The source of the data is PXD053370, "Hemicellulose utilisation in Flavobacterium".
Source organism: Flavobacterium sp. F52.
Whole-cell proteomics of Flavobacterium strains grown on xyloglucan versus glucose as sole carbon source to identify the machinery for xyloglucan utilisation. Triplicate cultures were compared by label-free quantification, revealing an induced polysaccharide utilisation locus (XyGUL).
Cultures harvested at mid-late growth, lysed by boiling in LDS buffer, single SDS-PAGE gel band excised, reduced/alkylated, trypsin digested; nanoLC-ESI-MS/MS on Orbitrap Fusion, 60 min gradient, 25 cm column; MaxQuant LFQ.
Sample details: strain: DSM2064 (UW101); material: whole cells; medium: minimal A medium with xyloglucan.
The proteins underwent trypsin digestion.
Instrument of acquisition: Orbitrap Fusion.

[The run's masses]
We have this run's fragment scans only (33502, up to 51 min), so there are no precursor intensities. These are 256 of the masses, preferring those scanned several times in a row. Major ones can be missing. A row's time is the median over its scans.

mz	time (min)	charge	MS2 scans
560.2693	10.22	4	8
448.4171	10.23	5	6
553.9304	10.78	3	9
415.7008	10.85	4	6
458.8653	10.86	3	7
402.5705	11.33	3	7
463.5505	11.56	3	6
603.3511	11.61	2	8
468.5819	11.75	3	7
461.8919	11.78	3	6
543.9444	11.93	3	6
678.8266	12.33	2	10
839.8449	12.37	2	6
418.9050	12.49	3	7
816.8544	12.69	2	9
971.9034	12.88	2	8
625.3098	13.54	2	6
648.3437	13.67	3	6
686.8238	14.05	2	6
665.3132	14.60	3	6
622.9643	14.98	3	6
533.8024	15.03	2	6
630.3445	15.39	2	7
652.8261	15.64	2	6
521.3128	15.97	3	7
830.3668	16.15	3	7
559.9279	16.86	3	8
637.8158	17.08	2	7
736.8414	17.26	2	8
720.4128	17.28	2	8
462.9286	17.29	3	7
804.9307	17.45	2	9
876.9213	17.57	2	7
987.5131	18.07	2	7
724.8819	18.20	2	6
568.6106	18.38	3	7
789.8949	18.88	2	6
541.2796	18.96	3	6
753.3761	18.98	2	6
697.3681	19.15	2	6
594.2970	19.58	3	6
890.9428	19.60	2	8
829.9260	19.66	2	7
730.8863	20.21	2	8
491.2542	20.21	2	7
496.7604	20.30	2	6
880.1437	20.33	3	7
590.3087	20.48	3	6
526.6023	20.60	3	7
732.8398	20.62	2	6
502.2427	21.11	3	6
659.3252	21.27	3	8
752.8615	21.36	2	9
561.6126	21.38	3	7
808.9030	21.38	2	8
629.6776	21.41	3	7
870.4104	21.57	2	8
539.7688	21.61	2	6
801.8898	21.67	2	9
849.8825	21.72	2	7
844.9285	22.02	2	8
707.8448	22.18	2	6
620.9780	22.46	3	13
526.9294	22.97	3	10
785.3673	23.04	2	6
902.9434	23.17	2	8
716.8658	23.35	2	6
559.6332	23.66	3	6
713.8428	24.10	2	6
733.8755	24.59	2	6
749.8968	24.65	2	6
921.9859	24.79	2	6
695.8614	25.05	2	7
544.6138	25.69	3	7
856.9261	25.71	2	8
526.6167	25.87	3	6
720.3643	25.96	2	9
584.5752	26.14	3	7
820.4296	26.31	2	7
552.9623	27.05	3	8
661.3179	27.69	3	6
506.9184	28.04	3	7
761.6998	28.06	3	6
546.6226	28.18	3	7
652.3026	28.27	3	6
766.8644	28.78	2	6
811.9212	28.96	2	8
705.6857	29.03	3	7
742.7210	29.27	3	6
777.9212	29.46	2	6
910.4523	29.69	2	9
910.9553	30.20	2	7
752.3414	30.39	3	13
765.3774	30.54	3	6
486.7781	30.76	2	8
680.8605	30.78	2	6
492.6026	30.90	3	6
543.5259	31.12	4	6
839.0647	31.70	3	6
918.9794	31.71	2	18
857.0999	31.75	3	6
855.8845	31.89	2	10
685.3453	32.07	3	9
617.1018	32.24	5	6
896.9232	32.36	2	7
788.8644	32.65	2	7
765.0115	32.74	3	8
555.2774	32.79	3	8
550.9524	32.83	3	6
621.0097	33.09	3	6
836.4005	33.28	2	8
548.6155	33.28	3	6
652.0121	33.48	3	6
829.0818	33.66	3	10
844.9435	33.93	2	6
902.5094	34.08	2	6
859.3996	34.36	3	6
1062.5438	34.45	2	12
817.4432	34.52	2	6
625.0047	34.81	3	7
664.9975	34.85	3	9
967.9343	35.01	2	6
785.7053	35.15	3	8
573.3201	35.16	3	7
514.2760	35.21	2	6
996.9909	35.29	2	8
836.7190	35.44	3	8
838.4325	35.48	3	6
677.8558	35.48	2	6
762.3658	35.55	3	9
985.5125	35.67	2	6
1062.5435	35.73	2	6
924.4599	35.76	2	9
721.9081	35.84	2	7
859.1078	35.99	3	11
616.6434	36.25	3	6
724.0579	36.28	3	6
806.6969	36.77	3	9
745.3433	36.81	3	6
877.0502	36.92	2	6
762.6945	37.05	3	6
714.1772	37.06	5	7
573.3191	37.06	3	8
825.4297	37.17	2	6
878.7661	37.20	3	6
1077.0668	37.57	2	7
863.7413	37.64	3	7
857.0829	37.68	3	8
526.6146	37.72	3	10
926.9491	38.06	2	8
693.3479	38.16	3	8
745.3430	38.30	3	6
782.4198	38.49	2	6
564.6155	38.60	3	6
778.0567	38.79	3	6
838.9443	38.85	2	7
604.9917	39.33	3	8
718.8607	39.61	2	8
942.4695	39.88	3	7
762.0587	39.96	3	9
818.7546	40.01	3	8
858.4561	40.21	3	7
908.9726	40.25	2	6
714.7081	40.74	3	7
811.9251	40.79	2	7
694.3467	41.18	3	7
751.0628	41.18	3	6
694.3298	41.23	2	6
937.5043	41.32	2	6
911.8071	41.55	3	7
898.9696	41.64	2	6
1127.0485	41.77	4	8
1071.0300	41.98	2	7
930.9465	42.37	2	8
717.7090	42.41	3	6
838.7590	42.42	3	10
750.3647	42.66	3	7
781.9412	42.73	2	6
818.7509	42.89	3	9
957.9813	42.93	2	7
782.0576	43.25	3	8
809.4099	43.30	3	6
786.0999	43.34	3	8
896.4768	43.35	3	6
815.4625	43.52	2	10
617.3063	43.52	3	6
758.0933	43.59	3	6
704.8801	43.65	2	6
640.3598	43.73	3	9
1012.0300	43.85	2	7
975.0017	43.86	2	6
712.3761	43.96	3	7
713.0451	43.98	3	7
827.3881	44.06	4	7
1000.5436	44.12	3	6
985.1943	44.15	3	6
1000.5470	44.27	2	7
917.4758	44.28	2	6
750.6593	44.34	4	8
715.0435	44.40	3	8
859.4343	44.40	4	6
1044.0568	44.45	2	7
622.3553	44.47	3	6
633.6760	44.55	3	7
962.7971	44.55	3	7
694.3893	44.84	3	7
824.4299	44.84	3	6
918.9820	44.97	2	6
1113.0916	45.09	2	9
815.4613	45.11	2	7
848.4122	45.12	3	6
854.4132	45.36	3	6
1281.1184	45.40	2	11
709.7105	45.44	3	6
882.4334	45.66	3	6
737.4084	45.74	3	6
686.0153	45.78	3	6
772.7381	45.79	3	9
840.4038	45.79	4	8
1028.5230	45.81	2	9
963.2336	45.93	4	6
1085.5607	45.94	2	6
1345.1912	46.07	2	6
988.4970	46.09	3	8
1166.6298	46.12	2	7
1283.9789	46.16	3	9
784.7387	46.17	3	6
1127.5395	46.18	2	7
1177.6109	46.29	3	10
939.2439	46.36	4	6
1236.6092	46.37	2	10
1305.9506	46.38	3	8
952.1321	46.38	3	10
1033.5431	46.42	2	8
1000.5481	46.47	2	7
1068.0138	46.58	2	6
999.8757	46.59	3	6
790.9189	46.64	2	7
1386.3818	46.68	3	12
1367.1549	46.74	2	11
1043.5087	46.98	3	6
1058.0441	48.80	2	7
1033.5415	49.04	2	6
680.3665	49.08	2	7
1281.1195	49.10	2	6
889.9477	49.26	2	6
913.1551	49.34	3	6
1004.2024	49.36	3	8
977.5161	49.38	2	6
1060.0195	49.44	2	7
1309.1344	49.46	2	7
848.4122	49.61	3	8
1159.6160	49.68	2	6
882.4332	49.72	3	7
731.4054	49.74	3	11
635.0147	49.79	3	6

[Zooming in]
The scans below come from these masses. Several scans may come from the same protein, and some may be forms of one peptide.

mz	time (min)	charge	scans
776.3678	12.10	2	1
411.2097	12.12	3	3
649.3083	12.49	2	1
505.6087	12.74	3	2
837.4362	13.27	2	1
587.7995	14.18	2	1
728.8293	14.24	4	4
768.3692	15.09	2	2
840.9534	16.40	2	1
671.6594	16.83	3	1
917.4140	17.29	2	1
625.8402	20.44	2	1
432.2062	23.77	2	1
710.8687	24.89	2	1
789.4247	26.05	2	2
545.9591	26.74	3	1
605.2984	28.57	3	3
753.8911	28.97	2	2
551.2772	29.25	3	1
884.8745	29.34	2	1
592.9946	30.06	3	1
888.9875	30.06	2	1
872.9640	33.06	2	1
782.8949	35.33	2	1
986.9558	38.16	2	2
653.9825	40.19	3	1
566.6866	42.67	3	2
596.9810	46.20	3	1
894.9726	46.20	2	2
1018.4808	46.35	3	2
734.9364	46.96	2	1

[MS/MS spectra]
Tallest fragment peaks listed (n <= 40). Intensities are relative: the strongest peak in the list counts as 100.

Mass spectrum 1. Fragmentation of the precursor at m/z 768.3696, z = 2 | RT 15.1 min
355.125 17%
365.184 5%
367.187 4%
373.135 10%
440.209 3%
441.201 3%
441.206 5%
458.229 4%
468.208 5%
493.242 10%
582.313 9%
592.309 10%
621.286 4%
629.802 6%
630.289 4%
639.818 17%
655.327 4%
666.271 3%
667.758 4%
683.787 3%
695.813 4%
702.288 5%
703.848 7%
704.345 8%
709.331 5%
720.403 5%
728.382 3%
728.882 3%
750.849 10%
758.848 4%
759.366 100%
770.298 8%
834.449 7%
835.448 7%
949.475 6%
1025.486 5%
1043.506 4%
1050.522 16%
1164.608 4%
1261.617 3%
Call: EQDLTDNKVQSMK
Confidence in the match: very strong
Other possibilities: none in contention
What each peak is: 355.13: b3-H2O, 365.18: y3, 373.14: b3, 468.21: b4-H2O, 493.24: y4, 582.31: y10 2+, 592.31: y5, 621.29: b11-NH3 2+, 629.80: b11 2+, 639.82: y11 2+, 702.29: b6, 703.85: y12 2+, 704.35: y12 2+ isotope, 720.40: y6, 759.37: prec-H2O 2+, 834.45: y7, 835.45: y7 isotope, 949.48: y8, 1025.49: b9-H2O, 1043.51: b9, 1050.52: y9, 1261.62: y11-NH3

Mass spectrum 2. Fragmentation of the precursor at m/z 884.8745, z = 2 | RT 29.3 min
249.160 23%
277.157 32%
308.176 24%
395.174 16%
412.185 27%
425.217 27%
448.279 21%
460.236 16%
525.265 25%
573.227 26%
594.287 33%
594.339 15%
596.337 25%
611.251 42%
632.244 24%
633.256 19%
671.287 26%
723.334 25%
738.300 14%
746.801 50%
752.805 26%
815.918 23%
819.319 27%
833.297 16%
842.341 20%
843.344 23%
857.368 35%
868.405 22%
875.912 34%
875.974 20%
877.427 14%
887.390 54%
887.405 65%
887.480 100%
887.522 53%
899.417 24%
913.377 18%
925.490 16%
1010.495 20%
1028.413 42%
Call: IYFTSEDAGNSYDMR
Confidence in the match: strong
Other possibilities: none in contention
What each peak is: 249.16: a2, 277.16: b2, 412.19: int. YFT, 525.27: b4, 594.29: b5-H2O, 671.29: y5, 723.33: b6-H2O, 738.30: y13-NH3 2+, 746.80: y13 2+, 819.32: y14-H2O 2+, 842.34: y7, 913.38: y8, 1028.41: y9

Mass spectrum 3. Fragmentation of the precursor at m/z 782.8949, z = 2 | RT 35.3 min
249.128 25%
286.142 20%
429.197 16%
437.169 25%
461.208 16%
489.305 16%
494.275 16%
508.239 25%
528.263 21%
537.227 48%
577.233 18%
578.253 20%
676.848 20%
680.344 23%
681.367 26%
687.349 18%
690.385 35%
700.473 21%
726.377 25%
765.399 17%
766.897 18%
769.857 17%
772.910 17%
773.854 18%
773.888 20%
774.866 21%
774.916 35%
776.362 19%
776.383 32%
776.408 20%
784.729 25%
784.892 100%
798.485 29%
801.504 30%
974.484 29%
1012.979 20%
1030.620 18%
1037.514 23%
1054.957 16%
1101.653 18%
Call: DLGIEGEFNTTQIK
Confidence in the match: weak
Other possibilities: none in contention
What each peak is: 286.14: b3, 489.31: y4, 528.26: b5, 773.89: prec-H2O 2+, 1037.51: y9

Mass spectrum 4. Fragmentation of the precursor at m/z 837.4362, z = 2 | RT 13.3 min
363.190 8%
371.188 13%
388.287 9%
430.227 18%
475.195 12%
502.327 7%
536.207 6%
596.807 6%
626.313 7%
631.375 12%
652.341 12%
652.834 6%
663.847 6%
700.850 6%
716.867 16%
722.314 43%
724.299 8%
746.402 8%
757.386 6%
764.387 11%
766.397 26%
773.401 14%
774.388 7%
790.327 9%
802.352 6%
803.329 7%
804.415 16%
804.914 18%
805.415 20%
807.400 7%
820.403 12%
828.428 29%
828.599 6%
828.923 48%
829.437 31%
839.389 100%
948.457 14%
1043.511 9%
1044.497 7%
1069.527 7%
Call: AAVEINKSDDENLKK
Confidence in the match: very strong
Other possibilities: none in contention
What each peak is: 371.19: b4, 388.29: y3, 502.33: y4, 631.38: y5, 652.34: y11 2+, 716.87: y12 2+, 746.40: y6, 757.39: y13-H2O 2+, 764.39: b14 2+, 766.40: y13 2+, 828.43: prec-H2O 2+, 828.92: prec-NH3 2+, 948.46: y8, 1043.51: b10

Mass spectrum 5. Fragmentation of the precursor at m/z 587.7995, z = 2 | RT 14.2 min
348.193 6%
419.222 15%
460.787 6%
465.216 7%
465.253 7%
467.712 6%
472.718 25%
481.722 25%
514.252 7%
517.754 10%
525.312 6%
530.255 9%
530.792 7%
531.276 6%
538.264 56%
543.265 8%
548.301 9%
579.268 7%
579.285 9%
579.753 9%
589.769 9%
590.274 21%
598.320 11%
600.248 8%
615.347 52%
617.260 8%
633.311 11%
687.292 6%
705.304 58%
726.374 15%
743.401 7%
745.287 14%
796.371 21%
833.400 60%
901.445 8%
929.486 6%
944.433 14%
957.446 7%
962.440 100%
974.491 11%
Call: VIEKDNEEAK
Confidence in the match: very strong
Other possibilities: none in contention
What each peak is: 472.72: y8-H2O 2+, 481.72: y8 2+, 538.26: y9 2+, 579.29: prec-NH3 2+, 590.27: y5, 687.29: y6-H2O, 705.30: y6, 833.40: y7, 944.43: y8-H2O, 957.45: b8, 962.44: y8

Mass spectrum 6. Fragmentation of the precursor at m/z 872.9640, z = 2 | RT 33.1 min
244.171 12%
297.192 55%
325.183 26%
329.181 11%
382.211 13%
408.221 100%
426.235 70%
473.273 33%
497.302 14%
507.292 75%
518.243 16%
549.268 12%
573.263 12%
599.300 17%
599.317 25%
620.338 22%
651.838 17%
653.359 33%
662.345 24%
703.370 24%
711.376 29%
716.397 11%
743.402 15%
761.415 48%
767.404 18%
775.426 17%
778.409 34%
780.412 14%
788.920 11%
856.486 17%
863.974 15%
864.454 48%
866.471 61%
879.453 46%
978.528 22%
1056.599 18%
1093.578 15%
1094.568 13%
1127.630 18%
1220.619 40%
Call: no reliable match

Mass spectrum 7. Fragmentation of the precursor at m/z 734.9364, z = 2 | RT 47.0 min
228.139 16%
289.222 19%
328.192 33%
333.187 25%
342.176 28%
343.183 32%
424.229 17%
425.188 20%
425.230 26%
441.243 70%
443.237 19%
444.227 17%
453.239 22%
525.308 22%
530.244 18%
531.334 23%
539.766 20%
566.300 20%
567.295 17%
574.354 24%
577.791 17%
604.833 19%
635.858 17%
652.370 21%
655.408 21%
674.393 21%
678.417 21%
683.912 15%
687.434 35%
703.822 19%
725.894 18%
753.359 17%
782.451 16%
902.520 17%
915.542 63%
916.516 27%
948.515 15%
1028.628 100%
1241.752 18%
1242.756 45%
Call: NLNVLDIISLINK
Confidence in the match: very strong
Other possibilities: none in contention
What each peak is: 342.18: b3, 441.24: b4, 574.35: y5, 687.43: y6, 782.45: b7, 915.54: y8, 1028.63: y9, 1241.75: y11

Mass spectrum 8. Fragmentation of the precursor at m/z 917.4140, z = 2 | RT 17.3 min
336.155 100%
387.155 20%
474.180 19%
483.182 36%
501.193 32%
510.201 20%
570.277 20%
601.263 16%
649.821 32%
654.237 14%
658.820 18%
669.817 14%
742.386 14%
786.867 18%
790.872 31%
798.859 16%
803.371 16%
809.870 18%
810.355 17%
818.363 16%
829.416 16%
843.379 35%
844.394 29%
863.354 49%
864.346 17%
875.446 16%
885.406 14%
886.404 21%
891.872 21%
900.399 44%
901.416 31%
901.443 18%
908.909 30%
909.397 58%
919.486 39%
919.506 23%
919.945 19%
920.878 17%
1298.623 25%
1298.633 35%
Call: ETSSNPNIKPSDNNPGY
Confidence in the match: weak
Other possibilities: none in contention
What each peak is: 336.16: y3, 387.16: b4-H2O, 501.19: b5-H2O, 818.36: b16-NH3 2+, 843.38: b8, 844.39: y16-NH3 2+, 863.35: y8, 908.91: prec-NH3 2+, 1298.62: y12-NH3

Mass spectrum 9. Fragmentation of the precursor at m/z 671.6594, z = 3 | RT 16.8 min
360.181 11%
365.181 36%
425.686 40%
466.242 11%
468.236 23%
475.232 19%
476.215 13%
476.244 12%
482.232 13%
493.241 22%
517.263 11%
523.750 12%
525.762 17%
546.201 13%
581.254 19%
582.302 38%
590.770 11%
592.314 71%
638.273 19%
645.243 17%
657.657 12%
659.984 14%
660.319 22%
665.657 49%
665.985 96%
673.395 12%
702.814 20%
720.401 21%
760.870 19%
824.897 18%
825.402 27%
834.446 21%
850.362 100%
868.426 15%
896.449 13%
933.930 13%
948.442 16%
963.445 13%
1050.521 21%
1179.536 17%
Compared with scan 1, the neutral mass is about 477.23 Da heavier. Recurring here: scan 1's y3, y4, y5, y6, y7, y9 and y10 2+. Moved by the same mass, divided by the ion's charge: scan 1's b3 to 850.36 (b7 here), b6 to 1179.54 (b10 here), b11 2+ to 868.43 (b15 2+ here).
Call: TGYREQDLTDNKVQSMK
Confidence in the match: very strong
Other possibilities: none in contention
What each peak is: 365.18: y3, 425.69: b7 2+, 466.24: y8-H2O 2+, 475.23: y4-H2O, 476.22: y4-NH3, 482.23: b8 2+, 493.24: y4, 523.75: b9-H2O 2+, 525.76: y9 2+, 581.25: b10-H2O 2+, 582.30: y10 2+, 592.31: y5, 638.27: b11-H2O 2+, 665.66: prec-H2O 3+, 665.99: prec-NH3 3+, 702.81: b12-NH3 2+, 720.40: y6, 760.87: b13 2+, 824.90: b14 2+, 825.40: b14 2+ isotope, 834.45: y7, 850.36: b7, 868.43: b15 2+, 933.93: b16 2+, 963.45: b8, 1050.52: y9, 1179.54: b10

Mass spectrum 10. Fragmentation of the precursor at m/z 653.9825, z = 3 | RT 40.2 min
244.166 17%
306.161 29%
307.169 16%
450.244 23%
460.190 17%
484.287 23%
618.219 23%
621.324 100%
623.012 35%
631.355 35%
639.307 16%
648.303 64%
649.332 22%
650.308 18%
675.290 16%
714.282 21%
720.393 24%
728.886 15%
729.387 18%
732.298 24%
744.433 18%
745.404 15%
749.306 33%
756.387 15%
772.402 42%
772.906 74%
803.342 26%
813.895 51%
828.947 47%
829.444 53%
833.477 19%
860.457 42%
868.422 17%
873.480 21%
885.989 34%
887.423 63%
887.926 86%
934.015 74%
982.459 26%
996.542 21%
Call: WFDTNYHYIVPEFTK
Confidence in the match: very strong
Other possibilities: none in contention
What each peak is: 306.16: a2, 621.32: y5, 648.30: prec-NH3 3+, 720.39: y6, 756.39: y12 2+, 813.90: y13 2+, 833.48: y7, 887.42: y14 2+, 887.93: y14 2+ isotope, 996.54: y8

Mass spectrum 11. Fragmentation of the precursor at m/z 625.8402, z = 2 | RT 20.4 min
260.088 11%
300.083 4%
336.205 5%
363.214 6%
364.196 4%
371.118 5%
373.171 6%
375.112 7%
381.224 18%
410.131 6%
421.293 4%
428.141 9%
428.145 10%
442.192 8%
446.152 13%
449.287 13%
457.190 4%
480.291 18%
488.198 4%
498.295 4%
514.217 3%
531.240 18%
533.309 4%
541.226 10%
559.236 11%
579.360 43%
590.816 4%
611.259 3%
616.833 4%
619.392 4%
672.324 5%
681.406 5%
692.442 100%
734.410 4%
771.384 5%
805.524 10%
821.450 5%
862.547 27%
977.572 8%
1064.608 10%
Call: ADSDGIIVVHPK
Confidence in the match: very strong
Other possibilities: none in contention
What each peak is: 260.09: int. SDG, 336.21: int. VVH, 363.21: y3-H2O, 364.20: y3-NH3, 371.12: b4-H2O, 373.17: int. SDGI, 375.11: int. DSDG, 381.22: y3, 428.14: b5-H2O, 446.15: b5, 449.29: int. IVVH, 480.29: y4, 531.24: a6, 541.23: b6-H2O, 559.24: b6, 579.36: y5, 616.83: prec-H2O 2+, 672.32: b7, 692.44: y6, 771.38: b8, 805.52: y7, 862.55: y8, 977.57: y9, 1064.61: y10

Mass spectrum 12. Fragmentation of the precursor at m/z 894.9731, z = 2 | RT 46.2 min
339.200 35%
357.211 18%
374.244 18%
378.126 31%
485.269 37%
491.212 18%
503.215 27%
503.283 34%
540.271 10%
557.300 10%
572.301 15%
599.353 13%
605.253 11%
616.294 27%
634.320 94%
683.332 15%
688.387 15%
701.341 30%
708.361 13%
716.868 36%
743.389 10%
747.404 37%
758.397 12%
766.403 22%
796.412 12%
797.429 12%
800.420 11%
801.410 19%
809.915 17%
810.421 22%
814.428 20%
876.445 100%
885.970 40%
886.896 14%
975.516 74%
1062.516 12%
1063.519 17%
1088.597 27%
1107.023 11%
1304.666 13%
Call: GISVQSELVEIMENIK
Confidence in the match: very strong
Other possibilities: none in contention
What each peak is: 339.20: b4-H2O, 357.21: b4, 485.27: b5, 503.22: int. EIME, 503.28: y4, 572.30: b6, 634.32: y5, 683.33: b7-H2O, 701.34: b7, 708.36: y12-NH3 2+, 716.87: y12 2+, 747.40: y6, 766.40: y13 2+, 796.41: b8-H2O, 801.41: y14-NH3 2+, 809.92: y14 2+, 810.42: y14 2+ isotope, 814.43: b8, 876.45: y7, 885.97: prec-H2O 2+, 975.52: y8, 1088.60: y9, 1304.67: y11

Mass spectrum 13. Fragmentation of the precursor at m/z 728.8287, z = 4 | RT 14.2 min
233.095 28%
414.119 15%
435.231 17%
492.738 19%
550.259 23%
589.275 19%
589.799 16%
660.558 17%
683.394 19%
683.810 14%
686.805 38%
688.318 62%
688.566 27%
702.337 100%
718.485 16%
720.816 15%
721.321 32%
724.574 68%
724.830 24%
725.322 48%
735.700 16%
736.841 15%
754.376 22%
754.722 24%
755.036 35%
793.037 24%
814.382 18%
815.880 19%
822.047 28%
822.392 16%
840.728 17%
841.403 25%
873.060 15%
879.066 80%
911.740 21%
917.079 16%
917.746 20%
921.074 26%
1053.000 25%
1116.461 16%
Call: no peptide assigned

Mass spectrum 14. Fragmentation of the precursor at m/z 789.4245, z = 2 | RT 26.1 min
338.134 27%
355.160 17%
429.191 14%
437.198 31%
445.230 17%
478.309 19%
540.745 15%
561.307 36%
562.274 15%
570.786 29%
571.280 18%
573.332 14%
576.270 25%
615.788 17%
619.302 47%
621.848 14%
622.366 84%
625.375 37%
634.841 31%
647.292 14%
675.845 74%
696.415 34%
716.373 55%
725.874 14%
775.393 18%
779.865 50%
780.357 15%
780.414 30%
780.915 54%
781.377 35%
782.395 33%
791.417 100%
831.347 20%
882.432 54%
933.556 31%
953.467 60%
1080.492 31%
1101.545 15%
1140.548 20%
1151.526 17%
Call: KVLHFAPEQAFYK
Confidence in the match: very strong
Other possibilities: none in contention
What each peak is: 355.16: int. PEQ, 478.31: b4, 561.31: b10 2+, 619.30: y10 2+, 625.38: b5, 634.84: b11 2+, 675.85: y11 2+, 696.42: b6, 716.37: b12 2+, 780.41: prec-H2O 2+, 780.92: prec-NH3 2+, 882.43: y7, 953.47: y8

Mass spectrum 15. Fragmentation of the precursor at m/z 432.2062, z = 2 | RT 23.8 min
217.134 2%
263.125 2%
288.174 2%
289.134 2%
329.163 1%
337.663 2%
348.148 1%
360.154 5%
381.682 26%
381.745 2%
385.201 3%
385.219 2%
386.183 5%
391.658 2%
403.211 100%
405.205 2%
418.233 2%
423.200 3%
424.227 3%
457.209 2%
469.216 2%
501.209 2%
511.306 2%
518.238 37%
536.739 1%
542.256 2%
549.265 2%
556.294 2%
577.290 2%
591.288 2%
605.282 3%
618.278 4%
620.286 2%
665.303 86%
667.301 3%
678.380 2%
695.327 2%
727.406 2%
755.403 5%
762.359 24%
Call: TPFDPMR
Confidence in the match: strong
Other possibilities: none in contention
What each peak is: 289.13: y2-NH3, 360.15: int. PFD, 381.68: y6 2+, 385.20: y3-H2O, 386.18: y3-NH3, 403.21: y3, 423.20: prec-H2O 2+, 457.21: int. PFDP, 501.21: y4-NH3, 518.24: y4, 665.30: y5, 762.36: y6

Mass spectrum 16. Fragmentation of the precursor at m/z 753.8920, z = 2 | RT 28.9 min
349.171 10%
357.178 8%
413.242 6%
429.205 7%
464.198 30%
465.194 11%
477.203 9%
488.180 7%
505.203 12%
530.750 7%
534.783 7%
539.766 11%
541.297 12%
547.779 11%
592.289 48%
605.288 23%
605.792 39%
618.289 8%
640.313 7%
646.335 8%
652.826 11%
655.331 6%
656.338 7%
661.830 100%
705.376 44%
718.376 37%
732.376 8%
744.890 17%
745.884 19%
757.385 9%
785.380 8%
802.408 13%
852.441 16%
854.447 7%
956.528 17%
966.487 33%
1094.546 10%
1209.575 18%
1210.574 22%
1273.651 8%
Call: ALLDQNFIKDDSK
Confidence in the match: very strong
Other possibilities: none in contention
What each peak is: 349.17: y3, 357.18: int. LDQ, 413.24: b4, 464.20: y4, 505.20: int. DQNF, 541.30: b5, 547.78: y9 2+, 592.29: y5, 605.29: y10 2+, 652.83: y11-H2O 2+, 655.33: b6, 661.83: y11 2+, 705.38: y6, 718.38: y12 2+, 744.89: prec-H2O 2+, 785.38: b7-NH3, 802.41: b7, 852.44: y7, 966.49: y8, 1094.55: y9, 1209.58: y10, 1210.57: y10 isotope, 1273.65: b11

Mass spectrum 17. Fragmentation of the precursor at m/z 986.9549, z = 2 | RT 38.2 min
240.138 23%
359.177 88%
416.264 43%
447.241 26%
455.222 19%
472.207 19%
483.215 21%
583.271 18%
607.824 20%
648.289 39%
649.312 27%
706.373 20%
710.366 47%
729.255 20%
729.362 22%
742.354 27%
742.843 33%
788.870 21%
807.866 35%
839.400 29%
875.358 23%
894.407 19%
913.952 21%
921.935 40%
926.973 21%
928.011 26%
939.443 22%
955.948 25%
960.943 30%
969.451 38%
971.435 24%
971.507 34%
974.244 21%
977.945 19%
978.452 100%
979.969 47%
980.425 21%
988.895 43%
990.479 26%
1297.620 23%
Call: MNLMWNTDKEYMAGLR
Confidence in the match: strong
Other possibilities: none in contention
What each peak is: 359.18: b3, 416.26: y4, 472.21: b4-H2O, 649.31: y11 2+, 710.37: y6, 742.35: y12 2+, 807.87: y13 2+, 839.40: y7, 977.95: prec-H2O 2+, 978.45: prec-NH3 2+, 1297.62: y11

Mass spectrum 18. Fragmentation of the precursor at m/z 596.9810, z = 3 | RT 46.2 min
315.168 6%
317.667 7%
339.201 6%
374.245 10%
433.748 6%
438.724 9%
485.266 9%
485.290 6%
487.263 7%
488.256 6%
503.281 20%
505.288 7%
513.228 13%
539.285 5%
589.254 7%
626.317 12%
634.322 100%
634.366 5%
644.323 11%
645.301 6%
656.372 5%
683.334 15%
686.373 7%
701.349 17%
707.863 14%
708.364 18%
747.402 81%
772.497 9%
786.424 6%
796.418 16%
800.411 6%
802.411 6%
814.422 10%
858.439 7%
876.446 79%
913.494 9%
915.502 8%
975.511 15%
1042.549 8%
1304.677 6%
Same neutral mass as scan 12, in a different charge state and at about the same time. The peaks in common include that scan's b7, b8, y4, y5, y6, y7, y8 and y11.
Call: GISVQSELVEIMENIK
Confidence in the match: very strong
Other possibilities: none in contention
What each peak is: 317.67: y5 2+, 339.20: b4-H2O, 374.25: y3, 438.72: y7 2+, 485.27: b5, 488.26: y8 2+, 503.28: y4, 634.32: y5, 644.32: y11-NH3 2+, 683.33: b7-H2O, 701.35: b7, 707.86: y12-H2O 2+, 708.36: y12-NH3 2+, 747.40: y6, 796.42: b8-H2O, 814.42: b8, 858.44: y7-H2O, 876.45: y7, 913.49: b9, 975.51: y8, 1042.55: b10, 1304.68: y11

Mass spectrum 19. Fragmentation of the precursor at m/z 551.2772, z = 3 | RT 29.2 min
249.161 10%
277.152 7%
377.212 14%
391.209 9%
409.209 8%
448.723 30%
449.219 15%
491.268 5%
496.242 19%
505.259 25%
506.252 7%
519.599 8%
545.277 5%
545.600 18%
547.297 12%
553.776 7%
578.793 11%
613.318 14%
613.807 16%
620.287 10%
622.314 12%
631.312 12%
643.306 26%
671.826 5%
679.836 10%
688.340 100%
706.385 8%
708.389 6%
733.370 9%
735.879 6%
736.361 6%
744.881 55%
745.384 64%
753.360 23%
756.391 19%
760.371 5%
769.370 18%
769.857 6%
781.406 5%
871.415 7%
Call: YLNRPHDLFSFDK
Confidence in the match: very strong
Other possibilities: none in contention
What each peak is: 249.16: a2, 277.15: b2, 391.21: b6 2+, 409.21: y3, 448.72: b7 2+, 496.24: y4, 505.26: b8 2+, 545.28: prec-H2O 3+, 545.60: prec-NH3 3+, 547.30: b4, 578.79: b9 2+, 613.32: b10-H2O 2+, 613.81: b10-NH3 2+, 622.31: b10 2+, 631.31: y10 2+, 643.31: y5, 679.84: y11-NH3 2+, 688.34: y11 2+, 735.88: y12-H2O 2+, 736.36: y12-NH3 2+, 744.88: y12 2+, 745.38: y12 2+ isotope, 753.36: b12 2+, 756.39: y6, 781.41: b6, 871.42: y7

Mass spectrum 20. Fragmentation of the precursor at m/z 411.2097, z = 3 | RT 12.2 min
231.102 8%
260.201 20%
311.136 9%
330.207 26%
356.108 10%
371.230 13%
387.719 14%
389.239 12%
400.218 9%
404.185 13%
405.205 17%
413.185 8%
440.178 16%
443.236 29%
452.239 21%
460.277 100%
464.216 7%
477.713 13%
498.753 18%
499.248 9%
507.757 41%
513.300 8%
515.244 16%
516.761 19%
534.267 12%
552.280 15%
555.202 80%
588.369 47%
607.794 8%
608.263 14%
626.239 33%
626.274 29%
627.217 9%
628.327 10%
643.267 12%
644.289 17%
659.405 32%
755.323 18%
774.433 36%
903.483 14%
Call: QAEEDAKAELK
Confidence in the match: very strong
Other possibilities: none in contention
What each peak is: 311.14: b3-H2O, 330.21: y6 2+, 371.23: y3-H2O, 387.72: y7 2+, 389.24: y3, 400.22: int. AKAE, 405.21: prec-H2O 3+, 413.19: b8-H2O 2+, 440.18: b4-H2O, 443.24: y8-H2O 2+, 452.24: y8 2+, 460.28: y4, 477.71: b9-H2O 2+, 507.76: y9-H2O 2+, 516.76: y9 2+, 552.28: y10 2+, 555.20: b5-H2O, 588.37: y5, 626.24: b6-H2O, 627.22: b6-NH3, 659.41: y6, 755.32: b7-NH3, 774.43: y7, 903.48: y8

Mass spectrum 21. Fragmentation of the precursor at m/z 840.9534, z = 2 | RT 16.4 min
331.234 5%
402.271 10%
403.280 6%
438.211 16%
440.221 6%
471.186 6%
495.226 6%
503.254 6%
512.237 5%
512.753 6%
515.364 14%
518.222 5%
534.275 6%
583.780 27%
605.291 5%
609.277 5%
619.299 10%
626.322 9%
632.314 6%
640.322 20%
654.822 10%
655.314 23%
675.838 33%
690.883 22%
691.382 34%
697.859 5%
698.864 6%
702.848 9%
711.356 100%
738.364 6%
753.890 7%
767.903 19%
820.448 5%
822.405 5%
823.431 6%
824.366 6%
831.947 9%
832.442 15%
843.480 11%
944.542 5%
Call: SGGVHGNKGTEAAIAAIK
Confidence in the match: very strong
Other possibilities: none in contention
What each peak is: 331.23: y3, 402.27: y4, 438.21: b5, 495.23: b6, 512.75: b11 2+, 515.36: y5, 583.78: b13 2+, 609.28: b7, 640.32: b14 2+, 675.84: b15 2+, 690.88: y14 2+, 691.38: y14 2+ isotope, 702.85: b16-NH3 2+, 711.36: b16 2+, 767.90: b17 2+, 831.95: prec-H2O 2+, 832.44: prec-NH3 2+, 944.54: y10

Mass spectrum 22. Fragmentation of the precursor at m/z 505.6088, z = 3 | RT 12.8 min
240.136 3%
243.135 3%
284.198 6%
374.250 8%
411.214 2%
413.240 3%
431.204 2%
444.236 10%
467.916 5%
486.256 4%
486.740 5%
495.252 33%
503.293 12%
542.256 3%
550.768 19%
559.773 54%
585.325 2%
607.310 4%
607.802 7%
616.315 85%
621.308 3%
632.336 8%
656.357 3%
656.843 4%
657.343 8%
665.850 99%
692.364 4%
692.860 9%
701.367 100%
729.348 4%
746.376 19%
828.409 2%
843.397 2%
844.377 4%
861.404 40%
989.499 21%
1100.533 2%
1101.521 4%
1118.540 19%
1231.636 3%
Call: IAVIEKDNEEAKR
Confidence in the match: very strong
Other possibilities: none in contention
What each peak is: 243.14: int. IE, 284.20: b3, 374.25: y3, 411.21: y10 3+, 413.24: int. AVIE, 431.20: y7 2+, 444.24: y11 3+, 467.92: y12 3+, 486.26: int. IEKD, 486.74: y8-NH3 2+, 495.25: y8 2+, 503.29: y4, 550.77: y9-H2O 2+, 559.77: y9 2+, 607.31: y10-H2O 2+, 607.80: y10-NH3 2+, 616.32: y10 2+, 632.34: y5, 656.84: y11-H2O 2+, 657.34: y11-NH3 2+, 665.85: y11 2+, 692.36: y12-H2O 2+, 692.86: y12-NH3 2+, 701.37: y12 2+, 729.35: y6-NH3, 746.38: y6, 843.40: y7-H2O, 844.38: y7-NH3, 861.40: y7, 989.50: y8, 1100.53: y9-H2O, 1101.52: y9-NH3, 1118.54: y9

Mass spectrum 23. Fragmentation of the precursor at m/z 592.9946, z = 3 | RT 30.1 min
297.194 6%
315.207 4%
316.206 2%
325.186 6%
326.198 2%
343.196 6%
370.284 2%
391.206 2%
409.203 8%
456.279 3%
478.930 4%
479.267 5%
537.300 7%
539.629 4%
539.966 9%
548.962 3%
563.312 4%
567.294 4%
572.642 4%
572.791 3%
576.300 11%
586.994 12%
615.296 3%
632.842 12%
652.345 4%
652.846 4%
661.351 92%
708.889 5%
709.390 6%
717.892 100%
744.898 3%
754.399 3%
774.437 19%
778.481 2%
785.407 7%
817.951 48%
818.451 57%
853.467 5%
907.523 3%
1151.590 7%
Call: AASIIGIDEEKIKFDK
Confidence in the match: very strong
Other possibilities: none in contention
What each peak is: 325.19: b4-H2O, 343.20: b4, 409.20: y3, 456.28: b5, 537.30: y4, 567.29: y9-H2O 2+, 576.30: y9 2+, 586.99: prec-H2O 3+, 632.84: y10 2+, 652.35: y11-H2O 2+, 652.85: y11-NH3 2+, 661.35: y11 2+, 708.89: y12-H2O 2+, 709.39: y12-NH3 2+, 717.89: y12 2+, 774.44: y13 2+, 778.48: y6, 817.95: y14 2+, 818.45: y14 2+ isotope, 853.47: y15 2+, 907.52: y7, 1151.59: y9

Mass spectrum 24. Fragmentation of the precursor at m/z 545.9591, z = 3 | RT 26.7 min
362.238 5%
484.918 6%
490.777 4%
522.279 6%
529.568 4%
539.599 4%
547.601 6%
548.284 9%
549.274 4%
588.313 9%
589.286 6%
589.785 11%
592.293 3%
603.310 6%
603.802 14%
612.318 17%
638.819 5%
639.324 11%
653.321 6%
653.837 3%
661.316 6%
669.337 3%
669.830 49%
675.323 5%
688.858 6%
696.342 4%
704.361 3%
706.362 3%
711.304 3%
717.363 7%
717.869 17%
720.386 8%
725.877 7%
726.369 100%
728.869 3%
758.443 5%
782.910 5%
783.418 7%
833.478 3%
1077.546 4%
Relative to scan 16, this peptide measures about 129.09 Da heavier. Moved by the same mass, divided by the ion's charge: scan 16's y9 2+ to 612.32 (y10 2+ here), y10 2+ to 669.83 (y11 2+ here), y11 2+ to 726.37 (y12 2+ here), y12 2+ to 782.91 (y13 2+ here).
Call: ALLDQN(deam)FIKDDSKK
Confidence in the match: strong
Other possibilities: none in contention
What each peak is: 362.24: y3, 490.78: y8 2+, 522.28: y13 3+, 548.28: y9 2+, 592.29: y5, 603.31: y10-H2O 2+, 603.80: y10-NH3 2+, 612.32: y10 2+, 661.32: y11-NH3 2+, 669.83: y11 2+, 717.36: y12-H2O 2+, 717.87: y12-NH3 2+, 720.39: y6, 726.37: y12 2+, 782.91: y13 2+, 783.42: y13 2+ isotope, 833.48: y7, 1077.55: y9-H2O

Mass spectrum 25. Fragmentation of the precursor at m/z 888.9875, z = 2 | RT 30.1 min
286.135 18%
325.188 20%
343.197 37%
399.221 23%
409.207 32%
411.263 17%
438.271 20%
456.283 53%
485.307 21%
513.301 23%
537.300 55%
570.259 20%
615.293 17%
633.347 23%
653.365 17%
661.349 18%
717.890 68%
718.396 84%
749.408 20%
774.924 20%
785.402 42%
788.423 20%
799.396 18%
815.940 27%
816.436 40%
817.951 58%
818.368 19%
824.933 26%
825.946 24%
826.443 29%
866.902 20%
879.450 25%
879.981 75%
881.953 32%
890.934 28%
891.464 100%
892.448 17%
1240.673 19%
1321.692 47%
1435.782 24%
The same neutral mass as scan 23, at another charge and at about the same time. Recurring here: that scan's b4, b5, y3, y4, y11 2+, y12 2+ and y14 2+.
Call: AASIIGIDEEKIKFDK
Confidence in the match: strong
Other possibilities: none in contention
What each peak is: 325.19: b4-H2O, 343.20: b4, 399.22: int. IGID, 409.21: y3, 438.27: b5-H2O, 456.28: b5, 485.31: a6, 513.30: b6, 537.30: y4, 661.35: y11 2+, 717.89: y12 2+, 718.40: y12 2+ isotope, 815.94: b15 2+, 816.44: b15 2+ isotope, 817.95: y14 2+, 879.98: prec-H2O 2+, 1240.67: b12, 1321.69: y11

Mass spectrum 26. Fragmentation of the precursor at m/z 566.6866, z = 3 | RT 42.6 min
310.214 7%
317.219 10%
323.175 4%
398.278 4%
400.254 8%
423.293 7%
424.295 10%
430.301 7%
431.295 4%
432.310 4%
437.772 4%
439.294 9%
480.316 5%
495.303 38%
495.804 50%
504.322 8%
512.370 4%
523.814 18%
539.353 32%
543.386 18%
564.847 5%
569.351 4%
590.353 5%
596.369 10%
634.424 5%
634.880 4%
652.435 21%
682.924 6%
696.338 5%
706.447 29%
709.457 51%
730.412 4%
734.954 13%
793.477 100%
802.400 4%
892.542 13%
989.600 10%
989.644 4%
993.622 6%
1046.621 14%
Call: TKPVLIGPVSYLLLGK
Confidence in the match: very strong
Other possibilities: none in contention
What each peak is: 310.21: int. PVL, 317.22: y3, 423.29: int. PVLI, 430.30: y4, 437.77: y8-H2O 2+, 480.32: int. PVLIG, 495.30: y9 2+, 523.81: y10 2+, 539.35: b5, 543.39: y5, 634.42: b6-H2O, 634.88: b12 2+, 652.44: b6, 706.45: y6, 709.46: b7, 734.95: y14 2+, 793.48: y7, 892.54: y8, 989.60: y9, 1046.62: y10

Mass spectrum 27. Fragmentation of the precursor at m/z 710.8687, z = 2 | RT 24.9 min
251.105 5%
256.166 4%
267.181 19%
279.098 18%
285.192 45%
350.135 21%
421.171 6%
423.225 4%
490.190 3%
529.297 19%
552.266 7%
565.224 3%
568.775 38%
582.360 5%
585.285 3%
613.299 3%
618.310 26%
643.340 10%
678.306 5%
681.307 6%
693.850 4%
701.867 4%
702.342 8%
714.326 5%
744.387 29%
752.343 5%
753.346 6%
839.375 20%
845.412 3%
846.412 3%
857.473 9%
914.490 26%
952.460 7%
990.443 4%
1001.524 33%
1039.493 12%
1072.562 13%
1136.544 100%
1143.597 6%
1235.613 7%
Call: GKVPSISAEEFEK
Confidence in the match: very strong
Other possibilities: none in contention
What each peak is: 267.18: b3-H2O, 285.19: b3, 423.23: y3, 552.27: y4, 568.78: y10 2+, 582.36: b6, 585.29: int. PSISAE, 618.31: y11 2+, 681.31: y5, 701.87: prec-H2O 2+, 752.34: y6, 839.38: y7, 952.46: y8, 1039.49: y9, 1136.54: y10, 1235.61: y11
Probably co-isolated: YDAASGITNPGDLK, 2+, precursor 711.35. Ions: 279.10: b2, 350.14: b3, 421.17: b4, 529.30: y5, 565.22: b6, 643.34: y6, 678.31: b7, 744.39: y7, 857.47: y8, 914.49: y9, 1001.52: y10, 1072.56: y11, 1143.60: y12

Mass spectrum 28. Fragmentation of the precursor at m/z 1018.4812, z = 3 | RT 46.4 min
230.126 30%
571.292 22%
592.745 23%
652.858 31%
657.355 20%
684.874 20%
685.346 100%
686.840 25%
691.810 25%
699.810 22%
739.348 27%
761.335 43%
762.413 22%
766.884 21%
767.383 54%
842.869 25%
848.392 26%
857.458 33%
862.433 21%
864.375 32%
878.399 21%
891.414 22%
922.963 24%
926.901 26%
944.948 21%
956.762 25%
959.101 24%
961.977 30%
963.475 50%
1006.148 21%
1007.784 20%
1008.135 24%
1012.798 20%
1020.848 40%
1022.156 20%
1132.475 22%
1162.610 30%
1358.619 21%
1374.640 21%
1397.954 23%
Call: TVVQNDLSVDLNAYYNIYNDFMNTAR
Confidence in the match: weak
Other possibilities: none in contention
What each peak is: 739.35: y6, 761.34: y12 2+, 842.87: y13 2+, 878.40: y14 2+, 926.90: y15-NH3 2+, 1012.80: prec-NH3 3+, 1358.62: y11

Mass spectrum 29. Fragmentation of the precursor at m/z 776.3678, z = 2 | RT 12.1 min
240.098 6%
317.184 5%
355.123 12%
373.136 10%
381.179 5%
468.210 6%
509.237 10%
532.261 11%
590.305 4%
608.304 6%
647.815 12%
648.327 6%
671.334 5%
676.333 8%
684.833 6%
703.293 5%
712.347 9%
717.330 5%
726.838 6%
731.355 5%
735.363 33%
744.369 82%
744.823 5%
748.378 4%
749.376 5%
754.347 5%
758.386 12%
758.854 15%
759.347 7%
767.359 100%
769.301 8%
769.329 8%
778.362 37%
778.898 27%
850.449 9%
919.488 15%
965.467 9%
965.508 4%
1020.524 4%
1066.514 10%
Compared with scan 1, the neutral mass is about 16.00 Da heavier. Recurring here: that scan's b3. Shifted by that mass: that scan's y3 to 381.18, y4 to 509.24, y5 to 608.30, y7 to 850.45, y8 to 965.47.
Call: EQDLTDNKVQSM(ox)K
Confidence in the match: very strong
Other possibilities: none in contention
What each peak is: 240.10: b2-H2O, 355.12: b3-H2O, 373.14: b3, 381.18: y3, 468.21: b4-H2O, 509.24: y4, 590.31: y10 2+, 608.30: y5, 647.82: y11 2+, 744.37: prec-CH4SO 2+, 767.36: prec-H2O 2+, 850.45: y7, 965.47: y8, 1066.51: y9

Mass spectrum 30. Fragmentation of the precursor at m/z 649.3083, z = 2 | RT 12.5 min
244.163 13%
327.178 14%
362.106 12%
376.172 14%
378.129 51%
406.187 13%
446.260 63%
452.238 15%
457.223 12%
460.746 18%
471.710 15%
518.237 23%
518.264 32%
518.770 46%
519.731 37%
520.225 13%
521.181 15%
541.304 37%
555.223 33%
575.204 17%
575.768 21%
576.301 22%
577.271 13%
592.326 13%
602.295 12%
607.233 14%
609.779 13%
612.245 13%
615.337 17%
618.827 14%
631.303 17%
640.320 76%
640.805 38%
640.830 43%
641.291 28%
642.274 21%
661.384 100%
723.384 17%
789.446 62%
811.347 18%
Call: FDDMQSKPTTK
Confidence in the match: very strong
Other possibilities: none in contention
What each peak is: 378.13: b3, 446.26: y4, 460.75: y8 2+, 518.26: y9 2+, 575.77: y10 2+, 661.38: y6, 789.45: y7

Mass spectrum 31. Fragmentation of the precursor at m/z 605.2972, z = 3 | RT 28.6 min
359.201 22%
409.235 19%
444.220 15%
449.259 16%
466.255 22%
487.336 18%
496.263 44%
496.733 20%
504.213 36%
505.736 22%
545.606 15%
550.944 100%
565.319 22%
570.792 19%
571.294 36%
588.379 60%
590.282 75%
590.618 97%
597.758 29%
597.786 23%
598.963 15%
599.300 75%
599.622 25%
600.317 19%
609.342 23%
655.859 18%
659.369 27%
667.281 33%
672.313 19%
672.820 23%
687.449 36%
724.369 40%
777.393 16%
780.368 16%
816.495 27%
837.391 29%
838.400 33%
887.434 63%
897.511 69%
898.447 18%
Call: YPNEIGPGVYDIHSPR
Confidence in the match: very strong
Other possibilities: none in contention
What each peak is: 359.20: y3, 444.22: y7 2+, 496.26: y4, 504.21: b4, 550.94: y15 3+, 570.79: y10 2+, 599.30: y11 2+, 599.62: prec-NH3 3+, 609.34: y5, 655.86: y12 2+, 724.37: y6, 777.39: y14 2+, 887.43: y7

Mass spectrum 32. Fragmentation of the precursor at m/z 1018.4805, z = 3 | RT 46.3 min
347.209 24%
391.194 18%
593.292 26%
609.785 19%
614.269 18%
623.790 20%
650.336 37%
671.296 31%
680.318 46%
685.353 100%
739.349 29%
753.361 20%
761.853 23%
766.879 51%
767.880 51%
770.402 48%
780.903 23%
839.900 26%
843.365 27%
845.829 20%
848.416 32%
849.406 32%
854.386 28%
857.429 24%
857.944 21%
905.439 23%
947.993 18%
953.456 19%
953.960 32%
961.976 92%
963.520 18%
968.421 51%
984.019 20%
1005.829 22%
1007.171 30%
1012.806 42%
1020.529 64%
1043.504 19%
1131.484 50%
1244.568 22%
Call: TVVQNDLSVDLNAYYNIYNDFMNTAR
Confidence in the match: strong
Other possibilities: none in contention
What each peak is: 391.19: int. YNI, 614.27: y10-NH3 2+, 671.30: y11-NH3 2+, 739.35: y6, 770.40: b7, 854.39: y7, 857.43: b8, 968.42: y8, 1012.81: prec-NH3 3+, 1131.48: y9, 1244.57: y10

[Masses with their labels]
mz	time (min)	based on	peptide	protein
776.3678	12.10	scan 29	EQDLTDNKVQSM(ox)K	Outer membrane receptor proteins, mostly Fe transport (A0AAC9D1C6)
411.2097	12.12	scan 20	QAEEDAKAELK	tsf
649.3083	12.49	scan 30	FDDMQSKPTTK	-
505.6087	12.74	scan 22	IAVIEKDNEEAKR	tsf
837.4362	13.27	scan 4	AAVEINKSDDENLKK	-
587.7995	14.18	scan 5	VIEKDNEEAK	tsf
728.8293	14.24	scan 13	no label	-
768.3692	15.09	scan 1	EQDLTDNKVQSMK	Outer membrane receptor proteins, mostly Fe transport (A0AAC9D1C6)
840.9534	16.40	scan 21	SGGVHGNKGTEAAIAAIK	ribH
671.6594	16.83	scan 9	TGYREQDLTDNKVQSMK	Outer membrane receptor proteins, mostly Fe transport (A0AAC9D1C6)
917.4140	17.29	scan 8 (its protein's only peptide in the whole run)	ETSSNPNIKPSDNNPGY (uncertain)	Starch-binding associating with outer membrane (A0ABY0M7M2), if the peptide is right (rests on one peptide)
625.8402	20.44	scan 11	ADSDGIIVVHPK	-
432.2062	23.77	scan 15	TPFDPMR	-
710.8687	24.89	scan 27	GKVPSISAEEFEK	-
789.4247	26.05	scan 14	KVLHFAPEQAFYK	Methyltransferase type 11 (A0A444W264)
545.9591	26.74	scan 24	ALLDQN(deam)FIKDDSKK	tsf
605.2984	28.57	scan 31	YPNEIGPGVYDIHSPR	metE
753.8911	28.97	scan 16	ALLDQNFIKDDSK	tsf
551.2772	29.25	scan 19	YLNRPHDLFSFDK	-
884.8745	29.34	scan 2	IYFTSEDAGNSYDMR	Outer membrane receptor proteins, mostly Fe transport (A0AAC9D1C6)
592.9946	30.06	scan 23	AASIIGIDEEKIKFDK	-
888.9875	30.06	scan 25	AASIIGIDEEKIKFDK	-
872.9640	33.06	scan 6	no label	-
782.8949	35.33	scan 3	DLGIEGEFNTTQIK (uncertain)	-
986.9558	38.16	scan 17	MNLMWNTDKEYMAGLR	-
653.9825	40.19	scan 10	WFDTNYHYIVPEFTK	metE
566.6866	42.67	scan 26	TKPVLIGPVSYLLLGK	metE
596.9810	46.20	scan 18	GISVQSELVEIMENIK	-
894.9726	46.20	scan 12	GISVQSELVEIMENIK	-
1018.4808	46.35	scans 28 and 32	TVVQNDLSVDLNAYYNIYNDFMNTAR	Outer membrane receptor proteins, mostly Fe transport (A0AAC9D1C6)
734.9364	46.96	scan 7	NLNVLDIISLINK	Leucine-rich repeat-containing protein (A0A444VS38)

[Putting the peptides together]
- Scans 1, 2, 9, 29 and 32: 4 peptides of Outer membrane receptor proteins, mostly Fe transport (BB050_01758, A0AAC9D1C6, Flavobacterium anhuiense). These scans cover residues 328-344, 402-416 and 722-747 of its 929 residues. Scan 28 may belong here too.
- Scans 5, 16, 20, 22 and 24: 5 peptides of Elongation factor Ts (tsf, A0A444VU99, Flavobacterium anhuiense). These scans cover residues 226-238, 262-272 and 304-317 of its 338 residues.
- Scans 10, 26 and 31: 3 peptides of 5-methyltetrahydropteroyltriglutamate--homocysteine methyltransferase (metE, A0A444W3I8, Flavobacterium anhuiense). These scans cover residues 117-131, 156-171 and 696-711 of its 773 residues.